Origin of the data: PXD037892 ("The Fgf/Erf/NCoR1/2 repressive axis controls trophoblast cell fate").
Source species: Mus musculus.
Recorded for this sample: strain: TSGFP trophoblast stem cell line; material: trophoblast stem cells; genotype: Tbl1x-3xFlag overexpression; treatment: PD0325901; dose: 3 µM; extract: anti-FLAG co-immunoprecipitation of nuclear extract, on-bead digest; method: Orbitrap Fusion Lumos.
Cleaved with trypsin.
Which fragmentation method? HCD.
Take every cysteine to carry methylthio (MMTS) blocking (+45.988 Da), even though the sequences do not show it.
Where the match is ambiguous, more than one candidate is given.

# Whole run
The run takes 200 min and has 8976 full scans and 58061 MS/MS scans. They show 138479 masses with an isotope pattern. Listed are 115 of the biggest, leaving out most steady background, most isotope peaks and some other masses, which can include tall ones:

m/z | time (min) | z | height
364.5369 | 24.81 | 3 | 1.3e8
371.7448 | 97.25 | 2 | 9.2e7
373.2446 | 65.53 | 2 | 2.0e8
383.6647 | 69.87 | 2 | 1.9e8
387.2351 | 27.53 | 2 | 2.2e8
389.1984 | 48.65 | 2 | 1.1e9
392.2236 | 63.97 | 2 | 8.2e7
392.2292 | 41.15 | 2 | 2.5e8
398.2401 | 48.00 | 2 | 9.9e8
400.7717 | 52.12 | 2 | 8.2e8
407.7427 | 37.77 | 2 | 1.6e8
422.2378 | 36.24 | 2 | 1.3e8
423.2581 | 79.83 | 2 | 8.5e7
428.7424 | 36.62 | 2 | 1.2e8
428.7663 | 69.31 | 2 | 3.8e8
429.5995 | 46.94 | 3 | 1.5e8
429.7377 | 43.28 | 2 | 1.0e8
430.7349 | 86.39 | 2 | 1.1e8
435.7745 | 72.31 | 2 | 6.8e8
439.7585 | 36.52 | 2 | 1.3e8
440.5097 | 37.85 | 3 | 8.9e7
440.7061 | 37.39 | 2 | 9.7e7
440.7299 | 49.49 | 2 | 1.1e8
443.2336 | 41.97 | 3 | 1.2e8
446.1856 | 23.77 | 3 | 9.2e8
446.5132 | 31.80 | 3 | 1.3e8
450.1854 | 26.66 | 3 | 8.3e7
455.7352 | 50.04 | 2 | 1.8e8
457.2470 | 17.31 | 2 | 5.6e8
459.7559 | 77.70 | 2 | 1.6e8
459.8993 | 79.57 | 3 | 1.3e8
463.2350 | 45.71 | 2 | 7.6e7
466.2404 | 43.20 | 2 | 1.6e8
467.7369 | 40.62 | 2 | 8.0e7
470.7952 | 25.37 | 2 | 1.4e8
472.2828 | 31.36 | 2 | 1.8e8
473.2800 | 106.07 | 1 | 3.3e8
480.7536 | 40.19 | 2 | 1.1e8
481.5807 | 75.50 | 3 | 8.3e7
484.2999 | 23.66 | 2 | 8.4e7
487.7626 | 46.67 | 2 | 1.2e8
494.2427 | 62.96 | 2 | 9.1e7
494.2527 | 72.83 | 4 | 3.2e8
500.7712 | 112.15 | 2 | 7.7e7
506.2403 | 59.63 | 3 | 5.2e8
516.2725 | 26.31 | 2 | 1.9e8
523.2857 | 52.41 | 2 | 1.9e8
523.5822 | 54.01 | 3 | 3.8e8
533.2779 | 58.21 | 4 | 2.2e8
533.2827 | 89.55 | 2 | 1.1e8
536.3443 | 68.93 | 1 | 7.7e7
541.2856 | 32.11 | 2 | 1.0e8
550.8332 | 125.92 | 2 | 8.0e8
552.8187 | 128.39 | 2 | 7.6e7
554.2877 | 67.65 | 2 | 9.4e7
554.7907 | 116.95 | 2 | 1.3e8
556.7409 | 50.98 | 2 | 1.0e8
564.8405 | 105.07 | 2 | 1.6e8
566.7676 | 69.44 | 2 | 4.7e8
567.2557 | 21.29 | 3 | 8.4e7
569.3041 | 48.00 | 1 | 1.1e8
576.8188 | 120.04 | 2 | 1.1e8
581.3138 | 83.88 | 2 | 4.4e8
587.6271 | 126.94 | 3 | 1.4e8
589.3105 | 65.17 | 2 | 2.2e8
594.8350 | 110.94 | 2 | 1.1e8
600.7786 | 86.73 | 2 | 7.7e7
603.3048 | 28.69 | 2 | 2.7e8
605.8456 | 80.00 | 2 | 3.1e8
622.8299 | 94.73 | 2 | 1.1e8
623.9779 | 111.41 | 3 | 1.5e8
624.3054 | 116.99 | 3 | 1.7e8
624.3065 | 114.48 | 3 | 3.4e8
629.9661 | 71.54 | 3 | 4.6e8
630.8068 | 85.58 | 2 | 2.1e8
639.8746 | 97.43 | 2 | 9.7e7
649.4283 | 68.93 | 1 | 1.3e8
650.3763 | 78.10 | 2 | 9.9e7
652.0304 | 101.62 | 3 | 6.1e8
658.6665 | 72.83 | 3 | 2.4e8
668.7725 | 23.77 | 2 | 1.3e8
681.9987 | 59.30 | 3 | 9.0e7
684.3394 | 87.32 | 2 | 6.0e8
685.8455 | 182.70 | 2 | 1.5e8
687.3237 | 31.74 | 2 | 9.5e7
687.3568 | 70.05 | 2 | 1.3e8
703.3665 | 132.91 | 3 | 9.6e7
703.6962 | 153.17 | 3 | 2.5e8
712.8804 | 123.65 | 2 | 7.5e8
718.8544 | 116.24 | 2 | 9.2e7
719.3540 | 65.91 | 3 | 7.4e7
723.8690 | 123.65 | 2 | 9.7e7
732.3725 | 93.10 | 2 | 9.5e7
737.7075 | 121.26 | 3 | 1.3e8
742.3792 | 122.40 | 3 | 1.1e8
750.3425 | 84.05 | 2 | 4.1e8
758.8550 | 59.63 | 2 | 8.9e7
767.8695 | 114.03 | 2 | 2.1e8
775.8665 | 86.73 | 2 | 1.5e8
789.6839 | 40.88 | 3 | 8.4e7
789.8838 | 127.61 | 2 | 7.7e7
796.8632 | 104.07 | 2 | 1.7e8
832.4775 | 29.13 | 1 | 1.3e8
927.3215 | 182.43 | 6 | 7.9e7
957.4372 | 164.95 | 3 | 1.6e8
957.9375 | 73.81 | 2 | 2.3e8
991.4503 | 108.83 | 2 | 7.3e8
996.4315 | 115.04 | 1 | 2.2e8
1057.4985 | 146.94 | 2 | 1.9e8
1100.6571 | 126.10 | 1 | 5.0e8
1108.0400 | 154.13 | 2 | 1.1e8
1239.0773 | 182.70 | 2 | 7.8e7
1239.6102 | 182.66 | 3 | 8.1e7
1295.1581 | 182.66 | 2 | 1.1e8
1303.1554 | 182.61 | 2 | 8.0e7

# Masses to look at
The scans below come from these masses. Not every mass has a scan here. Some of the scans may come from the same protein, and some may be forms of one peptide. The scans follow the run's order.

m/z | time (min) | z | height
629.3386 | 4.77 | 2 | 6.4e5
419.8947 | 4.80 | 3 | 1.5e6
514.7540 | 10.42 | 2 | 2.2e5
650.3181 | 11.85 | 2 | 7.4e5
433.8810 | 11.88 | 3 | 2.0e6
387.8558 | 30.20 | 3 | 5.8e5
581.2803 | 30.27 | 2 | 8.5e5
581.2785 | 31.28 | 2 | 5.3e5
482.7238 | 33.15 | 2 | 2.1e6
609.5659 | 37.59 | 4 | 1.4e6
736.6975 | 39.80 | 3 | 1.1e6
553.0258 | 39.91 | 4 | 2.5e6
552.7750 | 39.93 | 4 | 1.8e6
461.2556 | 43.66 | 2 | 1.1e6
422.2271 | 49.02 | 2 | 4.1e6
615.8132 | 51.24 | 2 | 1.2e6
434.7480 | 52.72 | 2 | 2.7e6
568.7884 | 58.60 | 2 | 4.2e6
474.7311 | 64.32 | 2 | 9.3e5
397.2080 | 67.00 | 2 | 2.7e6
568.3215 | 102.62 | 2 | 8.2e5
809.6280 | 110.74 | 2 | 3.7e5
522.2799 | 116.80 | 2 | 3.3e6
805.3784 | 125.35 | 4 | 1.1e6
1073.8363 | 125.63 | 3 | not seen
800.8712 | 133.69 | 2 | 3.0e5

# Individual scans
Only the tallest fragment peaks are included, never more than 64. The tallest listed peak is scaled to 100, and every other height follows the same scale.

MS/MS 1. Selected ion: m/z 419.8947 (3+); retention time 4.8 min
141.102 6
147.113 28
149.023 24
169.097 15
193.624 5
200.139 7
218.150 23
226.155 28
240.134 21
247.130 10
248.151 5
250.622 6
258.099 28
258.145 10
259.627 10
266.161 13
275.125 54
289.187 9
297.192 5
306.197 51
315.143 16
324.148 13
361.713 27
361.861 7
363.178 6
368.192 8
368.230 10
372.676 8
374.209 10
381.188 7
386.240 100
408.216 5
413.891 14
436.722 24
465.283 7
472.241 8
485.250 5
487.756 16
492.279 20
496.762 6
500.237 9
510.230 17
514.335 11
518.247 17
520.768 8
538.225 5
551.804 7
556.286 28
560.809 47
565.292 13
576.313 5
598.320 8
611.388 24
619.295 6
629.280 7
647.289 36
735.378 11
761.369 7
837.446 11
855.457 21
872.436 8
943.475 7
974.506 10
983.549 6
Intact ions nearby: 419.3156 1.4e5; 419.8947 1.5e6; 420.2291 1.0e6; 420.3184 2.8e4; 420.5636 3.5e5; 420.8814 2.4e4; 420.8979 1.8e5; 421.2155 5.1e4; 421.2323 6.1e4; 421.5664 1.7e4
Best candidate: HHKDEPKPAAK, probability 0.99
Fragment matches: 141.10 (internal PA-CO) | 147.11 (y1) | 169.10 (internal PA) | 193.62 (y4++) | 200.14 (y2-H2O) | 218.15 (y2) | 226.16 (internal PK) | 240.13 (internal PAA) | 247.13 (a2) | 250.62 (b4-H2O++) | 259.63 (b4++) | 266.16 (internal HK) | 275.13 (b2) | 289.19 (y3) | 297.19 (internal KPA) | 306.20 (y6++) | 315.14 (b5-H2O++) | 324.15 (b5++) | 361.71 (y7-H2O++) | 368.23 (y4-H2O) | 372.68 (b6++) | 374.21 (y10+++) | 381.19 (internal HKD) | 386.24 (y4) | 413.89 (p-H2O+++) | 436.72 (b7++) | 465.28 (internal PKPAA) | 485.25 (b8++) | 492.28 (y9++) | 500.24 (b4-H2O) | 510.23 (internal HKDE) | 514.34 (y5) | 518.25 (b4) | 520.77 (b9++) | 551.80 (y10-H2O++) | 556.29 (b10++) | 560.81 (y10++) | 611.39 (y6) | 619.30 (a5) | 629.28 (b5-H2O) | 647.29 (b5) | 837.45 (y8-H2O) | 855.46 (y8) | 872.44 (b7) | 983.55 (y9)

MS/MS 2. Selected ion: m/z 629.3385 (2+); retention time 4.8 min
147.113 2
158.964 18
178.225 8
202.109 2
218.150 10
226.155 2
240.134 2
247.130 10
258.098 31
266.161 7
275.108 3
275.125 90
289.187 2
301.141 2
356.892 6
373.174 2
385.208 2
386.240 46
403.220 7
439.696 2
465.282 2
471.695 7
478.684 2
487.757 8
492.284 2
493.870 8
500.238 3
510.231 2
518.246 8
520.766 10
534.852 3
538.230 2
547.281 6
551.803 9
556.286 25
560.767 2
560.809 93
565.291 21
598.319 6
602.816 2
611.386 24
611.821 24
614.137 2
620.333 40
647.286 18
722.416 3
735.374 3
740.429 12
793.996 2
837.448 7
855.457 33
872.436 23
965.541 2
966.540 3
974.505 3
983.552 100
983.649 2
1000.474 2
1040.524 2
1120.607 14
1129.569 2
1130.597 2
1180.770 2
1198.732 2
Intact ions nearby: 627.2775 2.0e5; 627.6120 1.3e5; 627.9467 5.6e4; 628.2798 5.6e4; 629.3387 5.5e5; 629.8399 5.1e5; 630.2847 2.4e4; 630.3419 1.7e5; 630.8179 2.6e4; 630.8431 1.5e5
Same neutral mass as scan 1, at another charge and at about the same time. The peaks in common include scan 1's y2, y3, y4, y6, y8, y9, y9++ and y10++.
Best candidate: HHKDEPKPAAK, probability 0.99
Fragment matches: 147.11 (y1) | 218.15 (y2) | 226.16 (internal PK) | 240.13 (internal PAA) | 247.13 (a2) | 266.16 (internal HK) | 275.13 (b2) | 289.19 (y3) | 373.17 (internal KDE) | 385.21 (b3-H2O) | 386.24 (y4) | 403.22 (b3) | 465.28 (internal PKPAA) | 492.28 (y9++) | 500.24 (b4-H2O) | 510.23 (internal HKDE) | 518.25 (b4) | 520.77 (b9++) | 547.28 (b10-H2O++) | 551.80 (y10-H2O++) | 556.29 (b10++) | 560.81 (y10++) | 611.39 (y6) | 620.33 (p-H2O++) | 647.29 (b5) | 722.42 (y7-H2O) | 740.43 (y7) | 837.45 (y8-H2O) | 855.46 (y8) | 872.44 (b7) | 965.54 (y9-H2O) | 983.55 (y9) | 1040.52 (b9) | 1120.61 (y10)

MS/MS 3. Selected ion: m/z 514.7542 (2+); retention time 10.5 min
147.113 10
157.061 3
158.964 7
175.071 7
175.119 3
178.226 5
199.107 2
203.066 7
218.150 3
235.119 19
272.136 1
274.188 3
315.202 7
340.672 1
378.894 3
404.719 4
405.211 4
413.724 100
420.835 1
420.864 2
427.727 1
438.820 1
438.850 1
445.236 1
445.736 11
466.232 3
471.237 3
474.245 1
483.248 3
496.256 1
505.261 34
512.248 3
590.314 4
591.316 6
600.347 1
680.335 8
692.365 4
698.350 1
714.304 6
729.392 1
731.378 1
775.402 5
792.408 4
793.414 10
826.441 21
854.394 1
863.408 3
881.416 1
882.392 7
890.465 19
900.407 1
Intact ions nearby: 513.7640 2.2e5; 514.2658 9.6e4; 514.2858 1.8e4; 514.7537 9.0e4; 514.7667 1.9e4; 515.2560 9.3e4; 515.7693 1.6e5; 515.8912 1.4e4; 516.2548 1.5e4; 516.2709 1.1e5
Best candidate: SDPEREPAK, probability 0.99
Fragment matches: 147.11 (y1) | 175.07 (a2) | 203.07 (b2) | 218.15 (y2) | 315.20 (y3) | 404.72 (y7-H2O++) | 405.21 (y7-NH3++) | 413.72 (y7++) | 471.24 (y8++) | 512.25 (internal PERE) | 600.35 (y5) | 680.34 (internal PEREPA) | 714.30 (b6) | 729.39 (y6) | 826.44 (y7) | 854.39 (a8) | 882.39 (b8)

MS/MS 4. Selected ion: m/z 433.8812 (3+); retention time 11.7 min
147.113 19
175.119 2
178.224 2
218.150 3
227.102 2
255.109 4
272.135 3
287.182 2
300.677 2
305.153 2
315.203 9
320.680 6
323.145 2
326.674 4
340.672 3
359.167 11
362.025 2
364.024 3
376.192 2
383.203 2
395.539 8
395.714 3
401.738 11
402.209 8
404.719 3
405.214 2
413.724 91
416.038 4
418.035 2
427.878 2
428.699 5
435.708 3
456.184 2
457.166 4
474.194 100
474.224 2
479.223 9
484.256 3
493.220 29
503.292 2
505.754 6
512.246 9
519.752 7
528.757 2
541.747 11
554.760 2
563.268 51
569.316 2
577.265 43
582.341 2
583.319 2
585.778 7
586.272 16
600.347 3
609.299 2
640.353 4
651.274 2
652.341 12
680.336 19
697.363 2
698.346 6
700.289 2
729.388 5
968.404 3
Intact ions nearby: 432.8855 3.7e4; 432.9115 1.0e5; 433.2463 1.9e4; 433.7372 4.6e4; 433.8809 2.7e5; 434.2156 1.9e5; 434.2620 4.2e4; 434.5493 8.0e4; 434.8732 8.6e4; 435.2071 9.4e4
Relative to scan 3, the neutral mass is about 271.13 Da heavier. Recurring here: scan 3's y1, y2, y3, y5, y6 and y7++. Shifted by that mass: that scan's b2 to 474.19 (b4 here).
Best candidate: DRSDPEREPAK, probability 0.99
Fragment matches: 147.11 (y1) | 218.15 (y2) | 227.10 (internal PE) | 255.11 (b2-NH3) | 272.14 (b2) | 300.68 (y5++) | 315.20 (y3) | 359.17 (b3) | 383.20 (internal PER) | 395.54 (y10+++) | 404.72 (y7-H2O++) | 405.21 (y7-NH3++) | 413.72 (y7++) | 427.88 (p-H2O+++) | 428.70 (b7++) | 456.18 (b4-H2O) | 457.17 (b4-NH3) | 474.19 (b4) | 493.22 (b8++) | 505.75 (y9-H2O++) | 512.25 (internal PERE) | 541.75 (b9++) | 577.27 (b10++) | 582.34 (y5-H2O) | 583.32 (y5-NH3) | 600.35 (y5) | 609.30 (internal PEREP) | 680.34 (internal PEREPA) | 700.29 (b6) | 729.39 (y6) | 968.40 (b8-NH3)

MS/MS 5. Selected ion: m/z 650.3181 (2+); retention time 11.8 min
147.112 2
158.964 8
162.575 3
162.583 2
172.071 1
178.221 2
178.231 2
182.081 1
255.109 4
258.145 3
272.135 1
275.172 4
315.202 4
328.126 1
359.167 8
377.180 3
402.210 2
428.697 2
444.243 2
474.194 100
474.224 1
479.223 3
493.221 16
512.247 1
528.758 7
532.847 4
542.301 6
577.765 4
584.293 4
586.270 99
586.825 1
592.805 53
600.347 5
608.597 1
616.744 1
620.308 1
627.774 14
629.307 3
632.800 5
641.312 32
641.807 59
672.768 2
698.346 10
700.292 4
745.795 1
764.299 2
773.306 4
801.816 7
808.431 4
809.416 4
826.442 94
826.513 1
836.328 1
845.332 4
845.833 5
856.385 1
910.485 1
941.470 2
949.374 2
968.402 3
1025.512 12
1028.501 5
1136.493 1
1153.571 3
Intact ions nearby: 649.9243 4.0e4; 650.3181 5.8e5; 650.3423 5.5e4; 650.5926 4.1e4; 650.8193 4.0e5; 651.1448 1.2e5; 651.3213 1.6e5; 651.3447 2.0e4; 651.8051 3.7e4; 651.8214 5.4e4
Same neutral mass as scan 4, in a different charge state and at about the same time. Recurring here: that scan's b3, b4, b6, b7++, b8++, y1, y3 and y5.
Best candidate: DRSDPEREPAK, probability 0.99
Fragment matches: 147.11 (y1) | 255.11 (b2-NH3) | 272.14 (b2) | 315.20 (y3) | 359.17 (b3) | 428.70 (b7++) | 444.24 (y4) | 474.19 (b4) | 493.22 (b8++) | 512.25 (internal PERE) | 584.29 (y10-NH3++) | 592.81 (y10++) | 600.35 (y5) | 641.31 (p-H2O++) | 641.81 (p-NH3++) | 700.29 (b6) | 808.43 (y7-H2O) | 809.42 (y7-NH3) | 826.44 (y7) | 856.39 (b7) | 941.47 (y8) | 968.40 (b8-NH3) | 1028.50 (y9) | 1136.49 (b10-NH3)

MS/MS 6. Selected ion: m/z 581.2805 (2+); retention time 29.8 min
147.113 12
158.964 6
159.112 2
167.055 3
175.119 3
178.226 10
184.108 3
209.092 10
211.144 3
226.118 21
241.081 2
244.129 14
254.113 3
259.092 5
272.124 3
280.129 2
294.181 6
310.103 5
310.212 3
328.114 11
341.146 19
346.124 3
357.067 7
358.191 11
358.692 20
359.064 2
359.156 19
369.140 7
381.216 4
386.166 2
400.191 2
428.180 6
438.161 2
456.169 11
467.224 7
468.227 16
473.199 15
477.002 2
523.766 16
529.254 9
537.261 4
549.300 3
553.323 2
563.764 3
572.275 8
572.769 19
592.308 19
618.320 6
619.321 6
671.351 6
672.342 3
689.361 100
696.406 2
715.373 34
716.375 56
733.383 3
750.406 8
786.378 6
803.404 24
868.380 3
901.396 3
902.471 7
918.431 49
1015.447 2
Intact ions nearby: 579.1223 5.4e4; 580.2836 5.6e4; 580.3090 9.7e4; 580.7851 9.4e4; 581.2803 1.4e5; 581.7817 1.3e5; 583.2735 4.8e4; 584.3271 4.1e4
Best candidate: DKDNPPNSFK, probability 0.99
Fragment matches: 147.11 (y1) | 226.12 (b2-H2O) | 244.13 (b2) | 294.18 (y2) | 341.15 (b3-H2O) | 359.16 (b3) | 381.22 (y3) | 456.17 (b4-NH3) | 473.20 (b4) | 523.77 (y9++) | 572.28 (p-H2O++) | 572.77 (p-NH3++) | 592.31 (y5) | 671.35 (y6-H2O) | 689.36 (y6) | 786.38 (y7-NH3) | 803.40 (y7) | 868.38 (b8) | 901.40 (y8-NH3) | 918.43 (y8) | 1015.45 (b9)

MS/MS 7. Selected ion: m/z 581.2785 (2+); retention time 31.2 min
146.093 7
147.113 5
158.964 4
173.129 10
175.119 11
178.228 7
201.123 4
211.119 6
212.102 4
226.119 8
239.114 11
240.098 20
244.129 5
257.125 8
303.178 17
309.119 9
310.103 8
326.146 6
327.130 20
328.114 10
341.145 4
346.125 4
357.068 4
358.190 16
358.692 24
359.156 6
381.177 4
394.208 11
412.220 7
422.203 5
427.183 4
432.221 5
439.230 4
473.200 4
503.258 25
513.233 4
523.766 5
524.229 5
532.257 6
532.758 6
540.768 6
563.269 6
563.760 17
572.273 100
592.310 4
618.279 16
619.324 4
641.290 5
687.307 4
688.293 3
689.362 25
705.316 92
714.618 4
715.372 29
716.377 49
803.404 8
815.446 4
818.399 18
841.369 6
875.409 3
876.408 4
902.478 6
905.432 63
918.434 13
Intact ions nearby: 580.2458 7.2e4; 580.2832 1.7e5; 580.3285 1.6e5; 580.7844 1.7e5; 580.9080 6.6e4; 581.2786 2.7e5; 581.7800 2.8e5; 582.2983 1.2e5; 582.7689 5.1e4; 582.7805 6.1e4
The same precursor as scan 6. Shared peaks include scan 6's b3, b4, y1, y5, y6, y7, y8 and y9++.
Best candidate: DKDNPPNSFK, probability 0.99
Fragment matches: 147.11 (y1) | 226.12 (b2-H2O) | 244.13 (b2) | 327.13 (internal DNP) | 341.15 (b3-H2O) | 359.16 (b3) | 473.20 (b4) | 523.77 (y9++) | 572.27 (p-H2O++) | 592.31 (y5) | 689.36 (y6) | 803.40 (y7) | 918.43 (y8)

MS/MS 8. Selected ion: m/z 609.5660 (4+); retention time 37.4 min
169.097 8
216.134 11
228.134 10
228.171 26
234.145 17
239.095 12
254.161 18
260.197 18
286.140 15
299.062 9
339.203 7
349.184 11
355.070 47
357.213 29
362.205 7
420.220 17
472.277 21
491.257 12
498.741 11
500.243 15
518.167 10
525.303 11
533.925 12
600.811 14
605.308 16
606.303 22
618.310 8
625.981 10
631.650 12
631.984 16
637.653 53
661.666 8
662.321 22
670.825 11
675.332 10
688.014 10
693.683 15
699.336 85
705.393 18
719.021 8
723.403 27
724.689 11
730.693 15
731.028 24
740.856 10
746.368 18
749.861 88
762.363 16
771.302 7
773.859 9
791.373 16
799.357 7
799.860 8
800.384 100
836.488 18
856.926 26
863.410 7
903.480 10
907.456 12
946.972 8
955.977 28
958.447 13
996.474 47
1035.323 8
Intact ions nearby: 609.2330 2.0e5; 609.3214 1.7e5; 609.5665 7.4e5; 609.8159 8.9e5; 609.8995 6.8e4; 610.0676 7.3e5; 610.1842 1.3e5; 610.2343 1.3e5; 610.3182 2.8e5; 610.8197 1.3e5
Best candidate: VKEPAPTLTTGESKPHSGPGTESK, probability 0.99
Fragment matches: 169.10 (internal PA) | 216.13 (y2-H2O) | 228.17 (b2) | 234.15 (y2) | 339.20 (b3-H2O) | 357.21 (b3) | 362.21 (b7++) | 498.74 (y10++) | 500.24 (y15+++) | 525.30 (b5) | 533.93 (y16+++) | 605.31 (y18+++) | 606.30 (y12++) | 618.31 (y6) | 637.65 (y19+++) | 670.83 (y13++) | 675.33 (y7) | 693.68 (y21+++) | 699.34 (y14++) | 705.39 (b7-H2O) | 723.40 (b7) | 740.86 (y15-H2O++) | 749.86 (y15++) | 762.36 (y8) | 791.37 (y16-H2O++) | 800.38 (y16++) | 836.49 (b8) | 856.93 (y17++) | 907.46 (y18++) | 946.97 (y19-H2O++) | 955.98 (y19++) | 996.47 (y10)

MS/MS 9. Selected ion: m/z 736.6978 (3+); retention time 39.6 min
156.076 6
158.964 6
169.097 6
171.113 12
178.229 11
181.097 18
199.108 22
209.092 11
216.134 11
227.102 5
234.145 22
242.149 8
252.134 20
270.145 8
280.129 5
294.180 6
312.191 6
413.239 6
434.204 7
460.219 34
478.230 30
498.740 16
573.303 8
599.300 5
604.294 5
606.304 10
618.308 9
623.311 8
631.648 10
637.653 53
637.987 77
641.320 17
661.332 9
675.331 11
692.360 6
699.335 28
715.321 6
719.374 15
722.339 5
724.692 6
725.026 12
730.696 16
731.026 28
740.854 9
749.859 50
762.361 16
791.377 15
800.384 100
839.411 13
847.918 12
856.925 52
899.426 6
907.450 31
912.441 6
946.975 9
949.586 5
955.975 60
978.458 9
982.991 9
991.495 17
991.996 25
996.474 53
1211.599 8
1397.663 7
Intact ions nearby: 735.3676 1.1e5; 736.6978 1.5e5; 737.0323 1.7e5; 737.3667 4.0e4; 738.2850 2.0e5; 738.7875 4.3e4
Relative to scan 8, the neutral mass is about 227.16 Da lighter. Shared peaks include that scan's y12++, y14++, y15++, y16++, y17++, y18++, y19++ and y19+++.
Best candidate: EPAPTLTTGESKPHSGPGTESK, probability 0.99
Fragment matches: 169.10 (internal PA) | 199.11 (a2) | 209.09 (b2-H2O) | 216.13 (y2-H2O) | 227.10 (b2) | 234.15 (y2) | 270.15 (a3) | 280.13 (b3-H2O) | 294.18 (internal PTL-H2O) | 312.19 (internal PTL) | 413.24 (internal PTLT) | 478.23 (b5-H2O) | 498.74 (y10++) | 606.30 (y12++) | 618.31 (y6) | 637.65 (y19+++) | 637.99 (y19+++ iso1) | 661.33 (y20+++) | 675.33 (y7) | 692.36 (b7-H2O) | 699.34 (y14++) | 730.70 (p-H2O+++) | 731.03 (p-NH3+++) | 740.85 (y15-H2O++) | 749.86 (y15++) | 762.36 (y8) | 791.38 (y16-H2O++) | 800.38 (y16++) | 847.92 (y17-H2O++) | 856.93 (y17++) | 899.43 (y9) | 907.45 (y18++) | 946.98 (y19-H2O++) | 955.98 (y19++) | 978.46 (y10-H2O) | 991.50 (y20++) | 992.00 (y20++ iso1) | 996.47 (y10) | 1211.60 (y12) | 1397.66 (y14)

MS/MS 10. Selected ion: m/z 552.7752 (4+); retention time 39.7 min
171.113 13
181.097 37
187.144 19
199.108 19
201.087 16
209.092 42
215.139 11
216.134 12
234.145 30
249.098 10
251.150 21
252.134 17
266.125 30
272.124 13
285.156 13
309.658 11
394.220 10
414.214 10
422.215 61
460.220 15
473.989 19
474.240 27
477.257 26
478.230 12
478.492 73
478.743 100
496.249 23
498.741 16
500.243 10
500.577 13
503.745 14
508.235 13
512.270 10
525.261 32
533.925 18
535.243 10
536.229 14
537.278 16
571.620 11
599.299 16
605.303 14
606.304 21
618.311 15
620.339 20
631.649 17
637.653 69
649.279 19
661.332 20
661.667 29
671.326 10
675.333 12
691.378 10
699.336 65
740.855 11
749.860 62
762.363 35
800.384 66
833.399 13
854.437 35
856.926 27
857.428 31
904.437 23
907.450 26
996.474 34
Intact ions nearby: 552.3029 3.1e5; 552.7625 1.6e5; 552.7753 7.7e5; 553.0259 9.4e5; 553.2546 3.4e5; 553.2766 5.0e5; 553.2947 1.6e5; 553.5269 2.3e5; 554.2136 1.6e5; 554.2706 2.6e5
Same neutral mass as scan 9, in a different charge state and at about the same time. The peaks in common include that scan's y12++, y14++, y15++, y16++, y17++, y18++, y19+++ and y20+++.
Best candidate: EPAPTLTTGESKPHSGPGTESK, probability 0.99
Fragment matches: 187.14 (internal TL-CO) | 199.11 (a2) | 209.09 (b2-H2O) | 215.14 (internal TL) | 216.13 (y2-H2O) | 234.15 (y2) | 309.66 (y6++) | 478.23 (b5-H2O) | 478.49 (y19++++) | 478.74 (y19++++ iso1) | 496.25 (y20++++) | 498.74 (y10++) | 500.24 (y15+++) | 500.58 (y15+++ iso1) | 533.93 (y16+++) | 571.62 (y17+++) | 605.30 (y18+++) | 606.30 (y12++) | 618.31 (y6) | 637.65 (y19+++) | 661.33 (y20+++) | 661.67 (y20+++ iso1) | 675.33 (y7) | 699.34 (y14++) | 740.86 (y15-H2O++) | 749.86 (y15++) | 762.36 (y8) | 800.38 (y16++) | 856.93 (y17++) | 857.43 (y17++ iso1) | 907.45 (y18++) | 996.47 (y10)

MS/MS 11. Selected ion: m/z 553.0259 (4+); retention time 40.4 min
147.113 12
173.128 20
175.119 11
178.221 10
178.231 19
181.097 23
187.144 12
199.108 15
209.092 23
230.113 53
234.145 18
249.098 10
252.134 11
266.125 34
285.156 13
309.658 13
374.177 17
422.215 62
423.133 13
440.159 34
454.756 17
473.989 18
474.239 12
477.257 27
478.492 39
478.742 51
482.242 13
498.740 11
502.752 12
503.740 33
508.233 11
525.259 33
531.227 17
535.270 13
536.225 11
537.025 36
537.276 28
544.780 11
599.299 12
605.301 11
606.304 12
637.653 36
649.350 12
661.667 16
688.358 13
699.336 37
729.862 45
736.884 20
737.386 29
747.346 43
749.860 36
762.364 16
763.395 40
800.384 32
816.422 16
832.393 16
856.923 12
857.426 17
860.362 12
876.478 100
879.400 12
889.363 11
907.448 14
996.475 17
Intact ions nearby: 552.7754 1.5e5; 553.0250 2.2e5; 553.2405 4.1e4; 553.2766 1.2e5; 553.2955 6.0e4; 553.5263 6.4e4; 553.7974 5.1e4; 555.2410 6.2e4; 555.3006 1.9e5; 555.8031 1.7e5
Best candidate: EPAPTLTTGESKPHSGPGTESK at M+1, probability 0.99
Fragment matches: 147.11 (y1) | 199.11 (a2) | 209.09 (b2-H2O) | 234.15 (y2) | 309.66 (y6++) | 478.49 (y19++++) | 478.74 (y19++++ iso1) | 498.74 (y10++) | 605.30 (y18+++) | 606.30 (y12++) | 637.65 (y19+++) | 699.34 (y14++) | 749.86 (y15++) | 762.36 (y8) | 800.38 (y16++) | 856.92 (y17++) | 857.43 (y17++ iso1) | 907.45 (y18++) | 996.48 (y10)

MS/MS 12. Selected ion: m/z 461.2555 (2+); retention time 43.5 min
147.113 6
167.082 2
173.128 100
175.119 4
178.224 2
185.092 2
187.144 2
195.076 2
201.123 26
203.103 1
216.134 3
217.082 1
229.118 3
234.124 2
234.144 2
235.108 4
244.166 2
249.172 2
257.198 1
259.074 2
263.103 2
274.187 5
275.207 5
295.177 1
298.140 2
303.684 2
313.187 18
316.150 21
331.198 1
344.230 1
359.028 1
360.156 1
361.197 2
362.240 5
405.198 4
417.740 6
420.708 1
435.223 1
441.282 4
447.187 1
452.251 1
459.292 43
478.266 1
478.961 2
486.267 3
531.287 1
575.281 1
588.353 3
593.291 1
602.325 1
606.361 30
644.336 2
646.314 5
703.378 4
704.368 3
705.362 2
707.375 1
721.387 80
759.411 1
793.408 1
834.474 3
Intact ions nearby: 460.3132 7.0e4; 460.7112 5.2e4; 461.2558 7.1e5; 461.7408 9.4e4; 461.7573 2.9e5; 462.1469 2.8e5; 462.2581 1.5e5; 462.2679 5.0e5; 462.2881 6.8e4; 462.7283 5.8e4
Best candidate: SLDFPSKK, probability 0.99
Fragment matches: 147.11 (y1) | 167.08 (internal PS-H2O) | 173.13 (a2) | 185.09 (internal PS) | 201.12 (b2) | 216.13 (internal SK) | 229.12 (internal LD) | 235.11 (internal DF-CO) | 257.20 (y2-H2O) | 263.10 (internal DF) | 275.21 (y2) | 295.18 (internal PSK-H2O) | 298.14 (b3-H2O) | 303.68 (y5++) | 313.19 (internal PSK) | 316.15 (b3) | 344.23 (y3-H2O) | 360.16 (internal DFP) | 361.20 (y6++) | 362.24 (y3) | 417.74 (y7++) | 441.28 (y4-H2O) | 447.19 (internal DFPS) | 452.25 (p-H2O++) | 459.29 (y4) | 588.35 (y5-H2O) | 606.36 (y5) | 703.38 (y6-H2O) | 704.37 (y6-NH3) | 721.39 (y6) | 834.47 (y7)

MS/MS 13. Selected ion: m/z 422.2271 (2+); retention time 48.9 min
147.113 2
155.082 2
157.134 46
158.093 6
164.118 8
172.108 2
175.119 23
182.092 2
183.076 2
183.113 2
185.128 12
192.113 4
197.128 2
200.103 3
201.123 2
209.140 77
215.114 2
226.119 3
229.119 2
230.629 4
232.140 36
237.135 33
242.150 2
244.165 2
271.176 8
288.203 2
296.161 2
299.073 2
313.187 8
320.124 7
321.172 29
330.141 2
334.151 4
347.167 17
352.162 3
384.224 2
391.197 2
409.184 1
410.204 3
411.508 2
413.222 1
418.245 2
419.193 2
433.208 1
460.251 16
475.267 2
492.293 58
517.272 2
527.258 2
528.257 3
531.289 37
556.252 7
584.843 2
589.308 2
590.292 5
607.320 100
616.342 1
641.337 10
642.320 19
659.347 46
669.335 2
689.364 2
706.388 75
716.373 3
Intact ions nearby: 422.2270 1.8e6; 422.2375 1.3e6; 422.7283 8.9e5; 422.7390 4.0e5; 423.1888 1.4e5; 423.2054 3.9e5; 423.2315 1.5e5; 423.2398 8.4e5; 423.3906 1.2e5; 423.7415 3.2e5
Best candidate: HVDGFLR, probability 0.99
Fragment matches: 158.09 (y1-NH3) | 175.12 (y1) | 209.14 (a2) | 237.14 (b2) | 271.18 (y2-NH3) | 288.20 (y2) | 320.12 (internal DGF) | 334.15 (b3-H2O) | 352.16 (b3) | 409.18 (b4) | 413.22 (p-H2O++) | 418.25 (y3-NH3) | 419.19 (internal VDGF) | 433.21 (internal DGFL) | 475.27 (y4-NH3) | 492.29 (y4) | 528.26 (a5) | 556.25 (b5) | 589.31 (y5-H2O) | 590.29 (y5-NH3) | 607.32 (y5) | 641.34 (a6) | 669.34 (b6) | 689.36 (y6-NH3) | 706.39 (y6)

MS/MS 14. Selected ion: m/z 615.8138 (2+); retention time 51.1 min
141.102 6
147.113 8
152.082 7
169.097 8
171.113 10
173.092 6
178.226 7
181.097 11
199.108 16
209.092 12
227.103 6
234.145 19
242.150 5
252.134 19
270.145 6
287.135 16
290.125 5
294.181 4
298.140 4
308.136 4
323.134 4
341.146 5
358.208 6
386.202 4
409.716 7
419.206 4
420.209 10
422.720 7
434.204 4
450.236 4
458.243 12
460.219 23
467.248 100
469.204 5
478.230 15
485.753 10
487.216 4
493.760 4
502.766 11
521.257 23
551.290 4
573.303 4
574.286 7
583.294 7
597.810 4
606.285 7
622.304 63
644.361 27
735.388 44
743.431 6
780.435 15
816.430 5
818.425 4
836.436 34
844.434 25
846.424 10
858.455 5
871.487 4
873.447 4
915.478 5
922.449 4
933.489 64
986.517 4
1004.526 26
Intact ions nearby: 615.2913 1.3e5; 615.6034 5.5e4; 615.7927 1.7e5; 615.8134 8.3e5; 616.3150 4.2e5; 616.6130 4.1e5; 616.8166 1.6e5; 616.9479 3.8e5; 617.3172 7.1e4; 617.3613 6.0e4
Against scan 9, the neutral mass is about 977.46 Da lighter. Recurring here: scan 9's b2 and y2. Moved by the same mass, divided by the ion's charge: scan 9's y14 to 420.21 (y4 here), y19++ to 467.25 (y9++ here), y20++ to 502.77 (y10++ here).
Best candidate: EPAPTLTTGESK, probability 0.99
Fragment matches: 141.10 (internal PA-CO) | 147.11 (y1) | 169.10 (internal PA) | 199.11 (a2) | 209.09 (b2-H2O) | 227.10 (b2) | 234.15 (y2) | 270.15 (a3) | 298.14 (b3) | 409.72 (y8-H2O++) | 420.21 (y4) | 458.24 (y9-H2O++) | 467.25 (y9++) | 478.23 (b5-H2O) | 493.76 (y10-H2O++) | 502.77 (y10++) | 521.26 (y5) | 551.29 (y11++) | 622.30 (y6) | 735.39 (y7) | 818.43 (y8-H2O) | 836.44 (y8) | 915.48 (y9-H2O) | 933.49 (y9) | 986.52 (y10-H2O) | 1004.53 (y10)

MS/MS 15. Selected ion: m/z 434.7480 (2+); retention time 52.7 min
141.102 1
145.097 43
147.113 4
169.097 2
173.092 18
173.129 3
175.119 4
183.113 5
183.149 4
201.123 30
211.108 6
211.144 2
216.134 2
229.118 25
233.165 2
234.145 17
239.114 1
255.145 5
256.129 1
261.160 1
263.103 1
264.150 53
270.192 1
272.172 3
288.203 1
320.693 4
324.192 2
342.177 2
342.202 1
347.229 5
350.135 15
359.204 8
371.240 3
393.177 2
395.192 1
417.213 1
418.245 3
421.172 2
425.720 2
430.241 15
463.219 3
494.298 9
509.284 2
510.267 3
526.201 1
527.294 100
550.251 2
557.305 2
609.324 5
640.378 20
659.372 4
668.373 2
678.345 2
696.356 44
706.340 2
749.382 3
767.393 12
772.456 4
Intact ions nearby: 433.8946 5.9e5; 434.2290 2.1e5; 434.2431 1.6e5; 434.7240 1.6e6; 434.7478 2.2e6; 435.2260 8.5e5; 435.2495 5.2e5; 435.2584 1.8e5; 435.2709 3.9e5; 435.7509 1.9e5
Best candidate: EVLPASPR, probability 0.99
Fragment matches: 141.10 (internal PA-CO) | 169.10 (internal PA) | 175.12 (y1) | 183.15 (internal LP-CO) | 201.12 (a2) | 211.11 (b2-H2O) | 211.14 (internal LP) | 229.12 (b2) | 255.15 (y2-NH3) | 256.13 (internal PAS) | 264.15 (y5++) | 272.17 (y2) | 320.69 (y6++) | 324.19 (b3-H2O) | 342.18 (y3-NH3) | 342.20 (b3) | 359.20 (y3) | 430.24 (y4) | 509.28 (y5-H2O) | 510.27 (y5-NH3) | 527.29 (y5) | 640.38 (y6)
Probably mixed in: TASDFISK [z=2] - 147.11 (y1) | 173.09 (b2) | 234.15 (y2) | 347.23 (y3) | 494.30 (y4) | 609.32 (y5) | 696.36 (y6) | 767.39 (y7)

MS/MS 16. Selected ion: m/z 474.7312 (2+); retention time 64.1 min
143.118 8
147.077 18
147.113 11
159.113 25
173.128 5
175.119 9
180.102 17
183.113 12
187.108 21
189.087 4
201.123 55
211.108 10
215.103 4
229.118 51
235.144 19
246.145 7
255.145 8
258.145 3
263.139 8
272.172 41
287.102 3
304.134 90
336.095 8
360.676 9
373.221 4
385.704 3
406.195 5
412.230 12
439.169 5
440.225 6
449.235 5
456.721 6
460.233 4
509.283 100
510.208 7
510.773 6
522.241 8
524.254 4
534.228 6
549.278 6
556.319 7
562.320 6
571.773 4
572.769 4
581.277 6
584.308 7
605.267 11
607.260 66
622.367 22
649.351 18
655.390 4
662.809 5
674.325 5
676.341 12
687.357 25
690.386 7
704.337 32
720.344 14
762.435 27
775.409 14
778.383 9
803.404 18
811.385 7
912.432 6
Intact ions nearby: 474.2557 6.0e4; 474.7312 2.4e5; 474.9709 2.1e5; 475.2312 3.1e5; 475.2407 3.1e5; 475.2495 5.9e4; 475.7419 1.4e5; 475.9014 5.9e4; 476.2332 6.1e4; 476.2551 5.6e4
Relative to scan 15, this peptide measures about 79.97 Da heavier. Recurring here: scan 15's b2, y1 and y2. Shifted by that mass, divided by the ion's charge: scan 15's y3 to 439.17, y4 to 510.21, y5 to 607.26, y5++ to 304.13, y6 to 720.34.
Best candidate: EVLPAS(+79.97)PR, probability 0.99
Fragment matches: 175.12 (y1) | 201.12 (a2) | 211.11 (b2-H2O) | 229.12 (b2) | 255.15 (y2-NH3) | 272.17 (y2) | 304.13 (y5++) | 336.10 (internal PAS(+79.97)) | 360.68 (y6++) | 412.23 (y4-H3PO4) | 439.17 (y3) | 509.28 (y5-H3PO4) | 510.21 (y4) | 607.26 (y5) | 622.37 (y6-H3PO4) | 720.34 (y6)

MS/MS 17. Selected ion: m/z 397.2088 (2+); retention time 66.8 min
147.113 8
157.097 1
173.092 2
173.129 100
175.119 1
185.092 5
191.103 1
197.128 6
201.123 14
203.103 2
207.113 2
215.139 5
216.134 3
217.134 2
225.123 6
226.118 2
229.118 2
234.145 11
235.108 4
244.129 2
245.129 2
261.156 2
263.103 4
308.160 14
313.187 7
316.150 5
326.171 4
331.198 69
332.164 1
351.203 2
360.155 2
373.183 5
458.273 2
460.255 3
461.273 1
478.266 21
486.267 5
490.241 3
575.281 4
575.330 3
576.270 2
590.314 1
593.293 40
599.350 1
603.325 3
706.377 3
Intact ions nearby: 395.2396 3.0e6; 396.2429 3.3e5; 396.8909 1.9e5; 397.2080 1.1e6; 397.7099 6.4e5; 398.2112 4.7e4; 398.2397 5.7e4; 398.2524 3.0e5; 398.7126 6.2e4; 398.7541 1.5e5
Relative to scan 12, the neutral mass is about 128.09 Da lighter. The peaks in common include that scan's b2, b3 and y1. Moved by the same mass: that scan's y3 to 234.15 (y2 here), y4 to 331.20 (y3 here), y5 to 478.27 (y4 here), y6 to 593.29 (y5 here), y7 to 706.38 (y6 here).
Best candidate: SLDFPSK, probability 0.99
Fragment matches: 147.11 (y1) | 157.10 (internal PS-CO) | 173.13 (a2) | 185.09 (internal PS) | 201.12 (b2) | 216.13 (y2-H2O) | 217.13 (internal FP-CO) | 229.12 (internal LD) | 234.15 (y2) | 235.11 (internal DF-CO) | 245.13 (internal FP) | 263.10 (internal DF) | 313.19 (y3-H2O) | 316.15 (b3) | 331.20 (y3) | 360.16 (internal DFP) | 460.26 (y4-H2O) | 478.27 (y4) | 575.28 (y5-H2O) | 576.27 (y5-NH3) | 593.29 (y5) | 706.38 (y6)

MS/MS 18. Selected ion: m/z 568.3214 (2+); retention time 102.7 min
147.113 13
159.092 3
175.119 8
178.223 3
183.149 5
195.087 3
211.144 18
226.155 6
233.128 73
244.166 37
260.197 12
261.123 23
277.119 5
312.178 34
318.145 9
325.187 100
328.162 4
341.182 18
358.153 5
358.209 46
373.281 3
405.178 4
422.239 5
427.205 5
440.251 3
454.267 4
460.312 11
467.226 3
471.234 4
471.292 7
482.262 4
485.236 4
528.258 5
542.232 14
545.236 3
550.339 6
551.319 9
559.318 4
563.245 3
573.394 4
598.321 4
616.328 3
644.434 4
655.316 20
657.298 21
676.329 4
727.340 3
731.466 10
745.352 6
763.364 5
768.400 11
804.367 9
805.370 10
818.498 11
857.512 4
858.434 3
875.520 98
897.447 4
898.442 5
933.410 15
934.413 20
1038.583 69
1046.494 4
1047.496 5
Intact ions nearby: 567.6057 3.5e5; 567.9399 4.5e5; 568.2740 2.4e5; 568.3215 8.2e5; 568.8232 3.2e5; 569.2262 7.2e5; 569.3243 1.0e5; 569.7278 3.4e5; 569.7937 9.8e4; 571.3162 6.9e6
Best candidate: PYGSSAISILK, probability 0.99
Fragment matches: 147.11 (y1) | 233.13 (a2) | 260.20 (y2) | 261.12 (b2) | 318.15 (b3) | 373.28 (y3) | 405.18 (b4) | 460.31 (y4) | 545.24 (b6-H2O) | 559.32 (p-H2O++) | 563.25 (b6) | 573.39 (y5) | 644.43 (y6) | 676.33 (b7) | 731.47 (y7) | 745.35 (b8-H2O) | 763.36 (b8) | 818.50 (y8) | 857.51 (y9-H2O) | 858.43 (b9-H2O) | 875.52 (y9) | 1038.58 (y10)

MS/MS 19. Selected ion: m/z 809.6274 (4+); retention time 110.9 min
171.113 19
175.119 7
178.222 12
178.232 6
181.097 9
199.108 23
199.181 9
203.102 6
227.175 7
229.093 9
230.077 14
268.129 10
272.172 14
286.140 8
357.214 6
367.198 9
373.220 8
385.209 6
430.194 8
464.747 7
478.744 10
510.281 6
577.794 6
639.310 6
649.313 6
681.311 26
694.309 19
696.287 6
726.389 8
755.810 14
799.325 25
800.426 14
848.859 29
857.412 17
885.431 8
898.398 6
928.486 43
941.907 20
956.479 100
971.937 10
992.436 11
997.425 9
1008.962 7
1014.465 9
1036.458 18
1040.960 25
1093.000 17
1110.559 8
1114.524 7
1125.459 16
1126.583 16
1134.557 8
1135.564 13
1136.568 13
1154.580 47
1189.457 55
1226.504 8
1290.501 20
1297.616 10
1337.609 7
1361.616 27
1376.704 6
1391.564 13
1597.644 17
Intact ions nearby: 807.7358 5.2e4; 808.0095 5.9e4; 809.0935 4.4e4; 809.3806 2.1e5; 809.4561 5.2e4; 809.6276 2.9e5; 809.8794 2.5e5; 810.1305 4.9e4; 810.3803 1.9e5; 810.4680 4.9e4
Best candidate: TEQSRPTGVPTPTSVVSCPSYEEVM(+15.99)HTPR at M+1, probability 0.99
Fragment matches: 171.11 (internal PT-CO) | 175.12 (y1) | 181.10 (internal PT-H2O) | 199.11 (internal PT) | 203.10 (a2) | 268.13 (internal PTS-H2O) | 272.17 (y2) | 286.14 (internal PTS) | 373.22 (y3) | 385.21 (internal PTSV) | 478.74 (b9++) | 510.28 (y4) | 577.79 (b11++) | 649.31 (y11-CH4SO++) | 681.31 (y11++) | 694.31 (y18+++) | 755.81 (y12++) | 799.33 (y13++) | 848.86 (y14++) | 857.41 (b8) | 885.43 (y7) | 898.40 (y15++) | 928.49 (a9) | 941.91 (y16++) | 956.48 (b9) | 992.44 (y17++) | 1008.96 (y18-CH4SO++) | 1014.47 (y8) | 1040.96 (y18++) | 1126.58 (a11) | 1136.57 (b11-H2O) | 1154.58 (b11) | 1297.62 (y11-CH4SO) | 1361.62 (y11) | 1597.64 (y13)

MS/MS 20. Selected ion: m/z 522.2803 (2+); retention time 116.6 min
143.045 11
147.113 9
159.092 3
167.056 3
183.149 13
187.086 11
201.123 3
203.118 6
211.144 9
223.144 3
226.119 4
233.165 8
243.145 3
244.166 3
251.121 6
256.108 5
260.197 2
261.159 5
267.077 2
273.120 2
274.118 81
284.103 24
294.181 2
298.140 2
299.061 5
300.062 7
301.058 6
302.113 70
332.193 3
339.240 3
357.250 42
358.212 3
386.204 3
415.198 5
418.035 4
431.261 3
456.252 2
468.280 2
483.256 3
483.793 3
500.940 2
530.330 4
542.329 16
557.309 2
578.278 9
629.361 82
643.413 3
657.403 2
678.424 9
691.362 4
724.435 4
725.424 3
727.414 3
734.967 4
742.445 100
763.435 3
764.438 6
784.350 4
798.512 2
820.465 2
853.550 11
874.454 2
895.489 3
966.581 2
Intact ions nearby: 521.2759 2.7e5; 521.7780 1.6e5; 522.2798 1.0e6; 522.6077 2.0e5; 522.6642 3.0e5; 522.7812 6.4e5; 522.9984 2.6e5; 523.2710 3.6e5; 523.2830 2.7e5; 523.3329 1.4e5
Best candidate: DWLSGQPLK, probability 0.99
Fragment matches: 147.11 (y1) | 159.09 (W immonium) | 183.15 (internal PL-CO) | 201.12 (internal LS) | 211.14 (internal PL) | 226.12 (internal QP) | 260.20 (y2) | 273.12 (internal SGQ) | 274.12 (a2) | 284.10 (b2-H2O) | 302.11 (b2) | 339.24 (y3-H2O) | 357.25 (y3) | 386.20 (internal LSGQ) | 415.20 (b3) | 456.25 (y8-NH3++) | 468.28 (y4-NH3) | 542.33 (y5) | 629.36 (y6) | 724.44 (y7-H2O) | 725.42 (y7-NH3) | 742.45 (y7)

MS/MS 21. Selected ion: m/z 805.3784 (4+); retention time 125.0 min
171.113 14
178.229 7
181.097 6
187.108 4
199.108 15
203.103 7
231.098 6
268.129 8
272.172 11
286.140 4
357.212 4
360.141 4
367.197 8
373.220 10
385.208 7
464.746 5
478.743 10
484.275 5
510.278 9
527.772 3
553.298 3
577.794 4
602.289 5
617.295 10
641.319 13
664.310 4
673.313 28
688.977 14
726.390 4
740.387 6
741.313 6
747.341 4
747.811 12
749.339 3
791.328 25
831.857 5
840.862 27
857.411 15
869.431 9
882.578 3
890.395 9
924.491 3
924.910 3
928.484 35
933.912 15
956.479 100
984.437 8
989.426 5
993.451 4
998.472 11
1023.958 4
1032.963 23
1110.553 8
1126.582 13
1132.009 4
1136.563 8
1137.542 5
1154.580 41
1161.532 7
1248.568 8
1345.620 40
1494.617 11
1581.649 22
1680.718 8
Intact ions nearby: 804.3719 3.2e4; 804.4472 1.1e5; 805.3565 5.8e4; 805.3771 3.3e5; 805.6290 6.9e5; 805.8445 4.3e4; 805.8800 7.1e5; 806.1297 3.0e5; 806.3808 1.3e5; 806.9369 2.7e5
Best candidate: TEQSRPTGVPTPTSVVSCPSYEEVMHTPR, probability 0.99
Fragment matches: 171.11 (internal PT-CO) | 181.10 (internal PT-H2O) | 187.11 (internal SV) | 199.11 (internal PT) | 203.10 (a2) | 231.10 (b2) | 268.13 (internal PTS-H2O) | 272.17 (y2) | 286.14 (internal PTS) | 373.22 (y3) | 385.21 (internal PTSV) | 478.74 (b9++) | 484.28 (internal PTSVV) | 510.28 (y4) | 553.30 (internal PTGVPT) | 577.79 (b11++) | 602.29 (b5) | 641.32 (y5) | 664.31 (y11-H2O++) | 673.31 (y11++) | 688.98 (y18+++) | 740.39 (y6) | 747.81 (y12++) | 791.33 (y13++) | 831.86 (y14-H2O++) | 840.86 (y14++) | 857.41 (b8) | 869.43 (y7) | 890.40 (y15++) | 924.91 (y16-H2O++) | 928.48 (a9) | 933.91 (y16++) | 956.48 (b9) | 984.44 (y17++) | 998.47 (y8) | 1023.96 (y18-H2O++) | 1032.96 (y18++) | 1126.58 (a11) | 1132.01 (y20++) | 1136.56 (b11-H2O) | 1154.58 (b11) | 1161.53 (y9) | 1248.57 (y10) | 1345.62 (y11) | 1494.62 (y12) | 1581.65 (y13) | 1680.72 (y14)

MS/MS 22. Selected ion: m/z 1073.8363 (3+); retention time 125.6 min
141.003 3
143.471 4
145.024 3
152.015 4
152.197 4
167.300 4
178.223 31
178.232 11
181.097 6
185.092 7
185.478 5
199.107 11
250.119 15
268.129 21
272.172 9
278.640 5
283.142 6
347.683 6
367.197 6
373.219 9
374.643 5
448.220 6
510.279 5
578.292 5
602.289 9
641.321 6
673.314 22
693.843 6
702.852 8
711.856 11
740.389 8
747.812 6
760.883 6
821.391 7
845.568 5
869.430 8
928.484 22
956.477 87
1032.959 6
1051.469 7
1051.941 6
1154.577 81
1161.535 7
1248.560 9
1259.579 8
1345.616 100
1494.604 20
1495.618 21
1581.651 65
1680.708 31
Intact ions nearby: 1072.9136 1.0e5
Best candidate: TEQSRPTGVPTPTSVVSCPSYEEVMHTPR at M+1, probability 0.99
Fragment matches: 181.10 (internal PT-H2O) | 185.09 (internal PS) | 199.11 (internal PT) | 272.17 (y2) | 373.22 (y3) | 510.28 (y4) | 602.29 (b5) | 641.32 (y5) | 673.31 (y11++) | 711.86 (b14-NH3++) | 740.39 (y6) | 747.81 (y12++) | 760.88 (b15-H2O++) | 869.43 (y7) | 928.48 (a9) | 956.48 (b9) | 1032.96 (y18++) | 1154.58 (b11) | 1161.54 (y9) | 1248.56 (y10) | 1345.62 (y11) | 1494.60 (y12) | 1495.62 (y12 iso1) | 1581.65 (y13) | 1680.71 (y14)

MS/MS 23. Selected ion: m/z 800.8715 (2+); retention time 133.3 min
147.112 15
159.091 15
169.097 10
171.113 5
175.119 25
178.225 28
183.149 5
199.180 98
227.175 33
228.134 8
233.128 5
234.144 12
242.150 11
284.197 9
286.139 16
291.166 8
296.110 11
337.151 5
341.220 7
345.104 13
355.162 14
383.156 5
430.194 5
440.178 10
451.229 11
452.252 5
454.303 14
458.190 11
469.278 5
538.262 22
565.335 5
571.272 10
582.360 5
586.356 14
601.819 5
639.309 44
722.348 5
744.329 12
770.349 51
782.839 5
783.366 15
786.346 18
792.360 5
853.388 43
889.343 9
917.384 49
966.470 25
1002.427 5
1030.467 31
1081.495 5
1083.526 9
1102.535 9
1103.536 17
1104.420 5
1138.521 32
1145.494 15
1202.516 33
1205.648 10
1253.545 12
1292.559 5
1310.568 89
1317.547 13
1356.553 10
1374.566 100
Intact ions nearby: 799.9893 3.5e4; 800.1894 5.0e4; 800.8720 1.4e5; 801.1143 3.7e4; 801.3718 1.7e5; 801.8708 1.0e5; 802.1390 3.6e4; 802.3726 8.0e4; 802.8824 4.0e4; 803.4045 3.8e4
Best candidate: LLGDGDLM(+15.99)MTSFER, probability 0.60 / LLGDGDLMM(+15.99)TSFER, probability 0.40
Fragment matches (first sequence): 171.11 (internal LG) | 175.12 (y1) | 199.18 (a2) | 227.18 (b2) | 284.20 (b3) | 286.14 (internal LGD) | 345.10 (internal GDGD) | 451.23 (y3) | 538.26 (y4) | 571.27 (b6) | 639.31 (y5) | 744.33 (y13++) | 770.35 (y6) | 792.36 (p-NH3++) | 853.39 (y7-CH4SO) | 917.38 (y7) | 966.47 (y8-CH4SO) | 1030.47 (y8) | 1081.50 (y9-CH4SO) | 1138.52 (y10-CH4SO) | 1145.49 (y9) | 1202.52 (y10) | 1253.55 (y11-CH4SO) | 1310.57 (y12-CH4SO) | 1317.55 (y11) | 1356.55 (y12-H2O) | 1374.57 (y12)

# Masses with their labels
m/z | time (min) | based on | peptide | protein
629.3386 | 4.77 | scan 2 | HHKDEPKPAAK | Ankrd11
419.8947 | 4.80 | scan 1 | HHKDEPKPAAK | Ankrd11
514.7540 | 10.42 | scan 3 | SDPEREPAK | Ankrd11
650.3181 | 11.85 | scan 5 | DRSDPEREPAK | Ankrd11
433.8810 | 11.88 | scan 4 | DRSDPEREPAK | Ankrd11
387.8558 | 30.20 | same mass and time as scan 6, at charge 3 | DKDNPPNSFK | Ankrd11
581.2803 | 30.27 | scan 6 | DKDNPPNSFK | Ankrd11
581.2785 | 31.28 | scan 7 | DKDNPPNSFK | Ankrd11
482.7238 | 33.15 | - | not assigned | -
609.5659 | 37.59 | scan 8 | VKEPAPTLTTGESKPHSGPGTESK | Ankrd11
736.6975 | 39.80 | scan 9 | EPAPTLTTGESKPHSGPGTESK | Ankrd11
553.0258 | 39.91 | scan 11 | EPAPTLTTGESKPHSGPGTESK at M+1 | Ankrd11
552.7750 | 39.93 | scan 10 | EPAPTLTTGESKPHSGPGTESK | Ankrd11
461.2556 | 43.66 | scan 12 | SLDFPSKK | Ankrd11
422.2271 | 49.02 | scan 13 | HVDGFLR | Ankrd11
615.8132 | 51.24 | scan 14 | EPAPTLTTGESK | Ankrd11
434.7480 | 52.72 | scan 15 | EVLPASPR | Ankrd11
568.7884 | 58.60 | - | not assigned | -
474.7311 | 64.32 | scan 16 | EVLPAS(+79.97)PR | Ankrd11
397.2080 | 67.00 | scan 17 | SLDFPSK | Ankrd11
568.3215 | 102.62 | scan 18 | PYGSSAISILK | Ankrd11
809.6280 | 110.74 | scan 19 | TEQSRPTGVPTPTSVVSCPSYEEVM(+15.99)HTPR at M+1 | Ankrd11
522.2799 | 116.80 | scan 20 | DWLSGQPLK | Ankrd11
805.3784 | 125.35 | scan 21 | TEQSRPTGVPTPTSVVSCPSYEEVMHTPR | Ankrd11
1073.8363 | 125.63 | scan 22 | TEQSRPTGVPTPTSVVSCPSYEEVMHTPR at M+1 | Ankrd11
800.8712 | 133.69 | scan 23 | LLGDGDLM(+15.99)MTSFER (site uncertain) | Ankrd11

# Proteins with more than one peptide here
- Scans 1, 2, 3, 4, 5, 6, 7, 8, 9, 10, 11, 12, 13, 14, 15, 16, 17, 18, 19, 20, 21, 22 and 23: 15 peptides of Ankyrin repeat domain-containing protein 11 (Ankrd11, E9Q4F7). These scans cover residues 1427-1437, 1445-1455, 1478-1505, 1562-1575, 1623-1630 and 1638-1707 of its 2643 residues.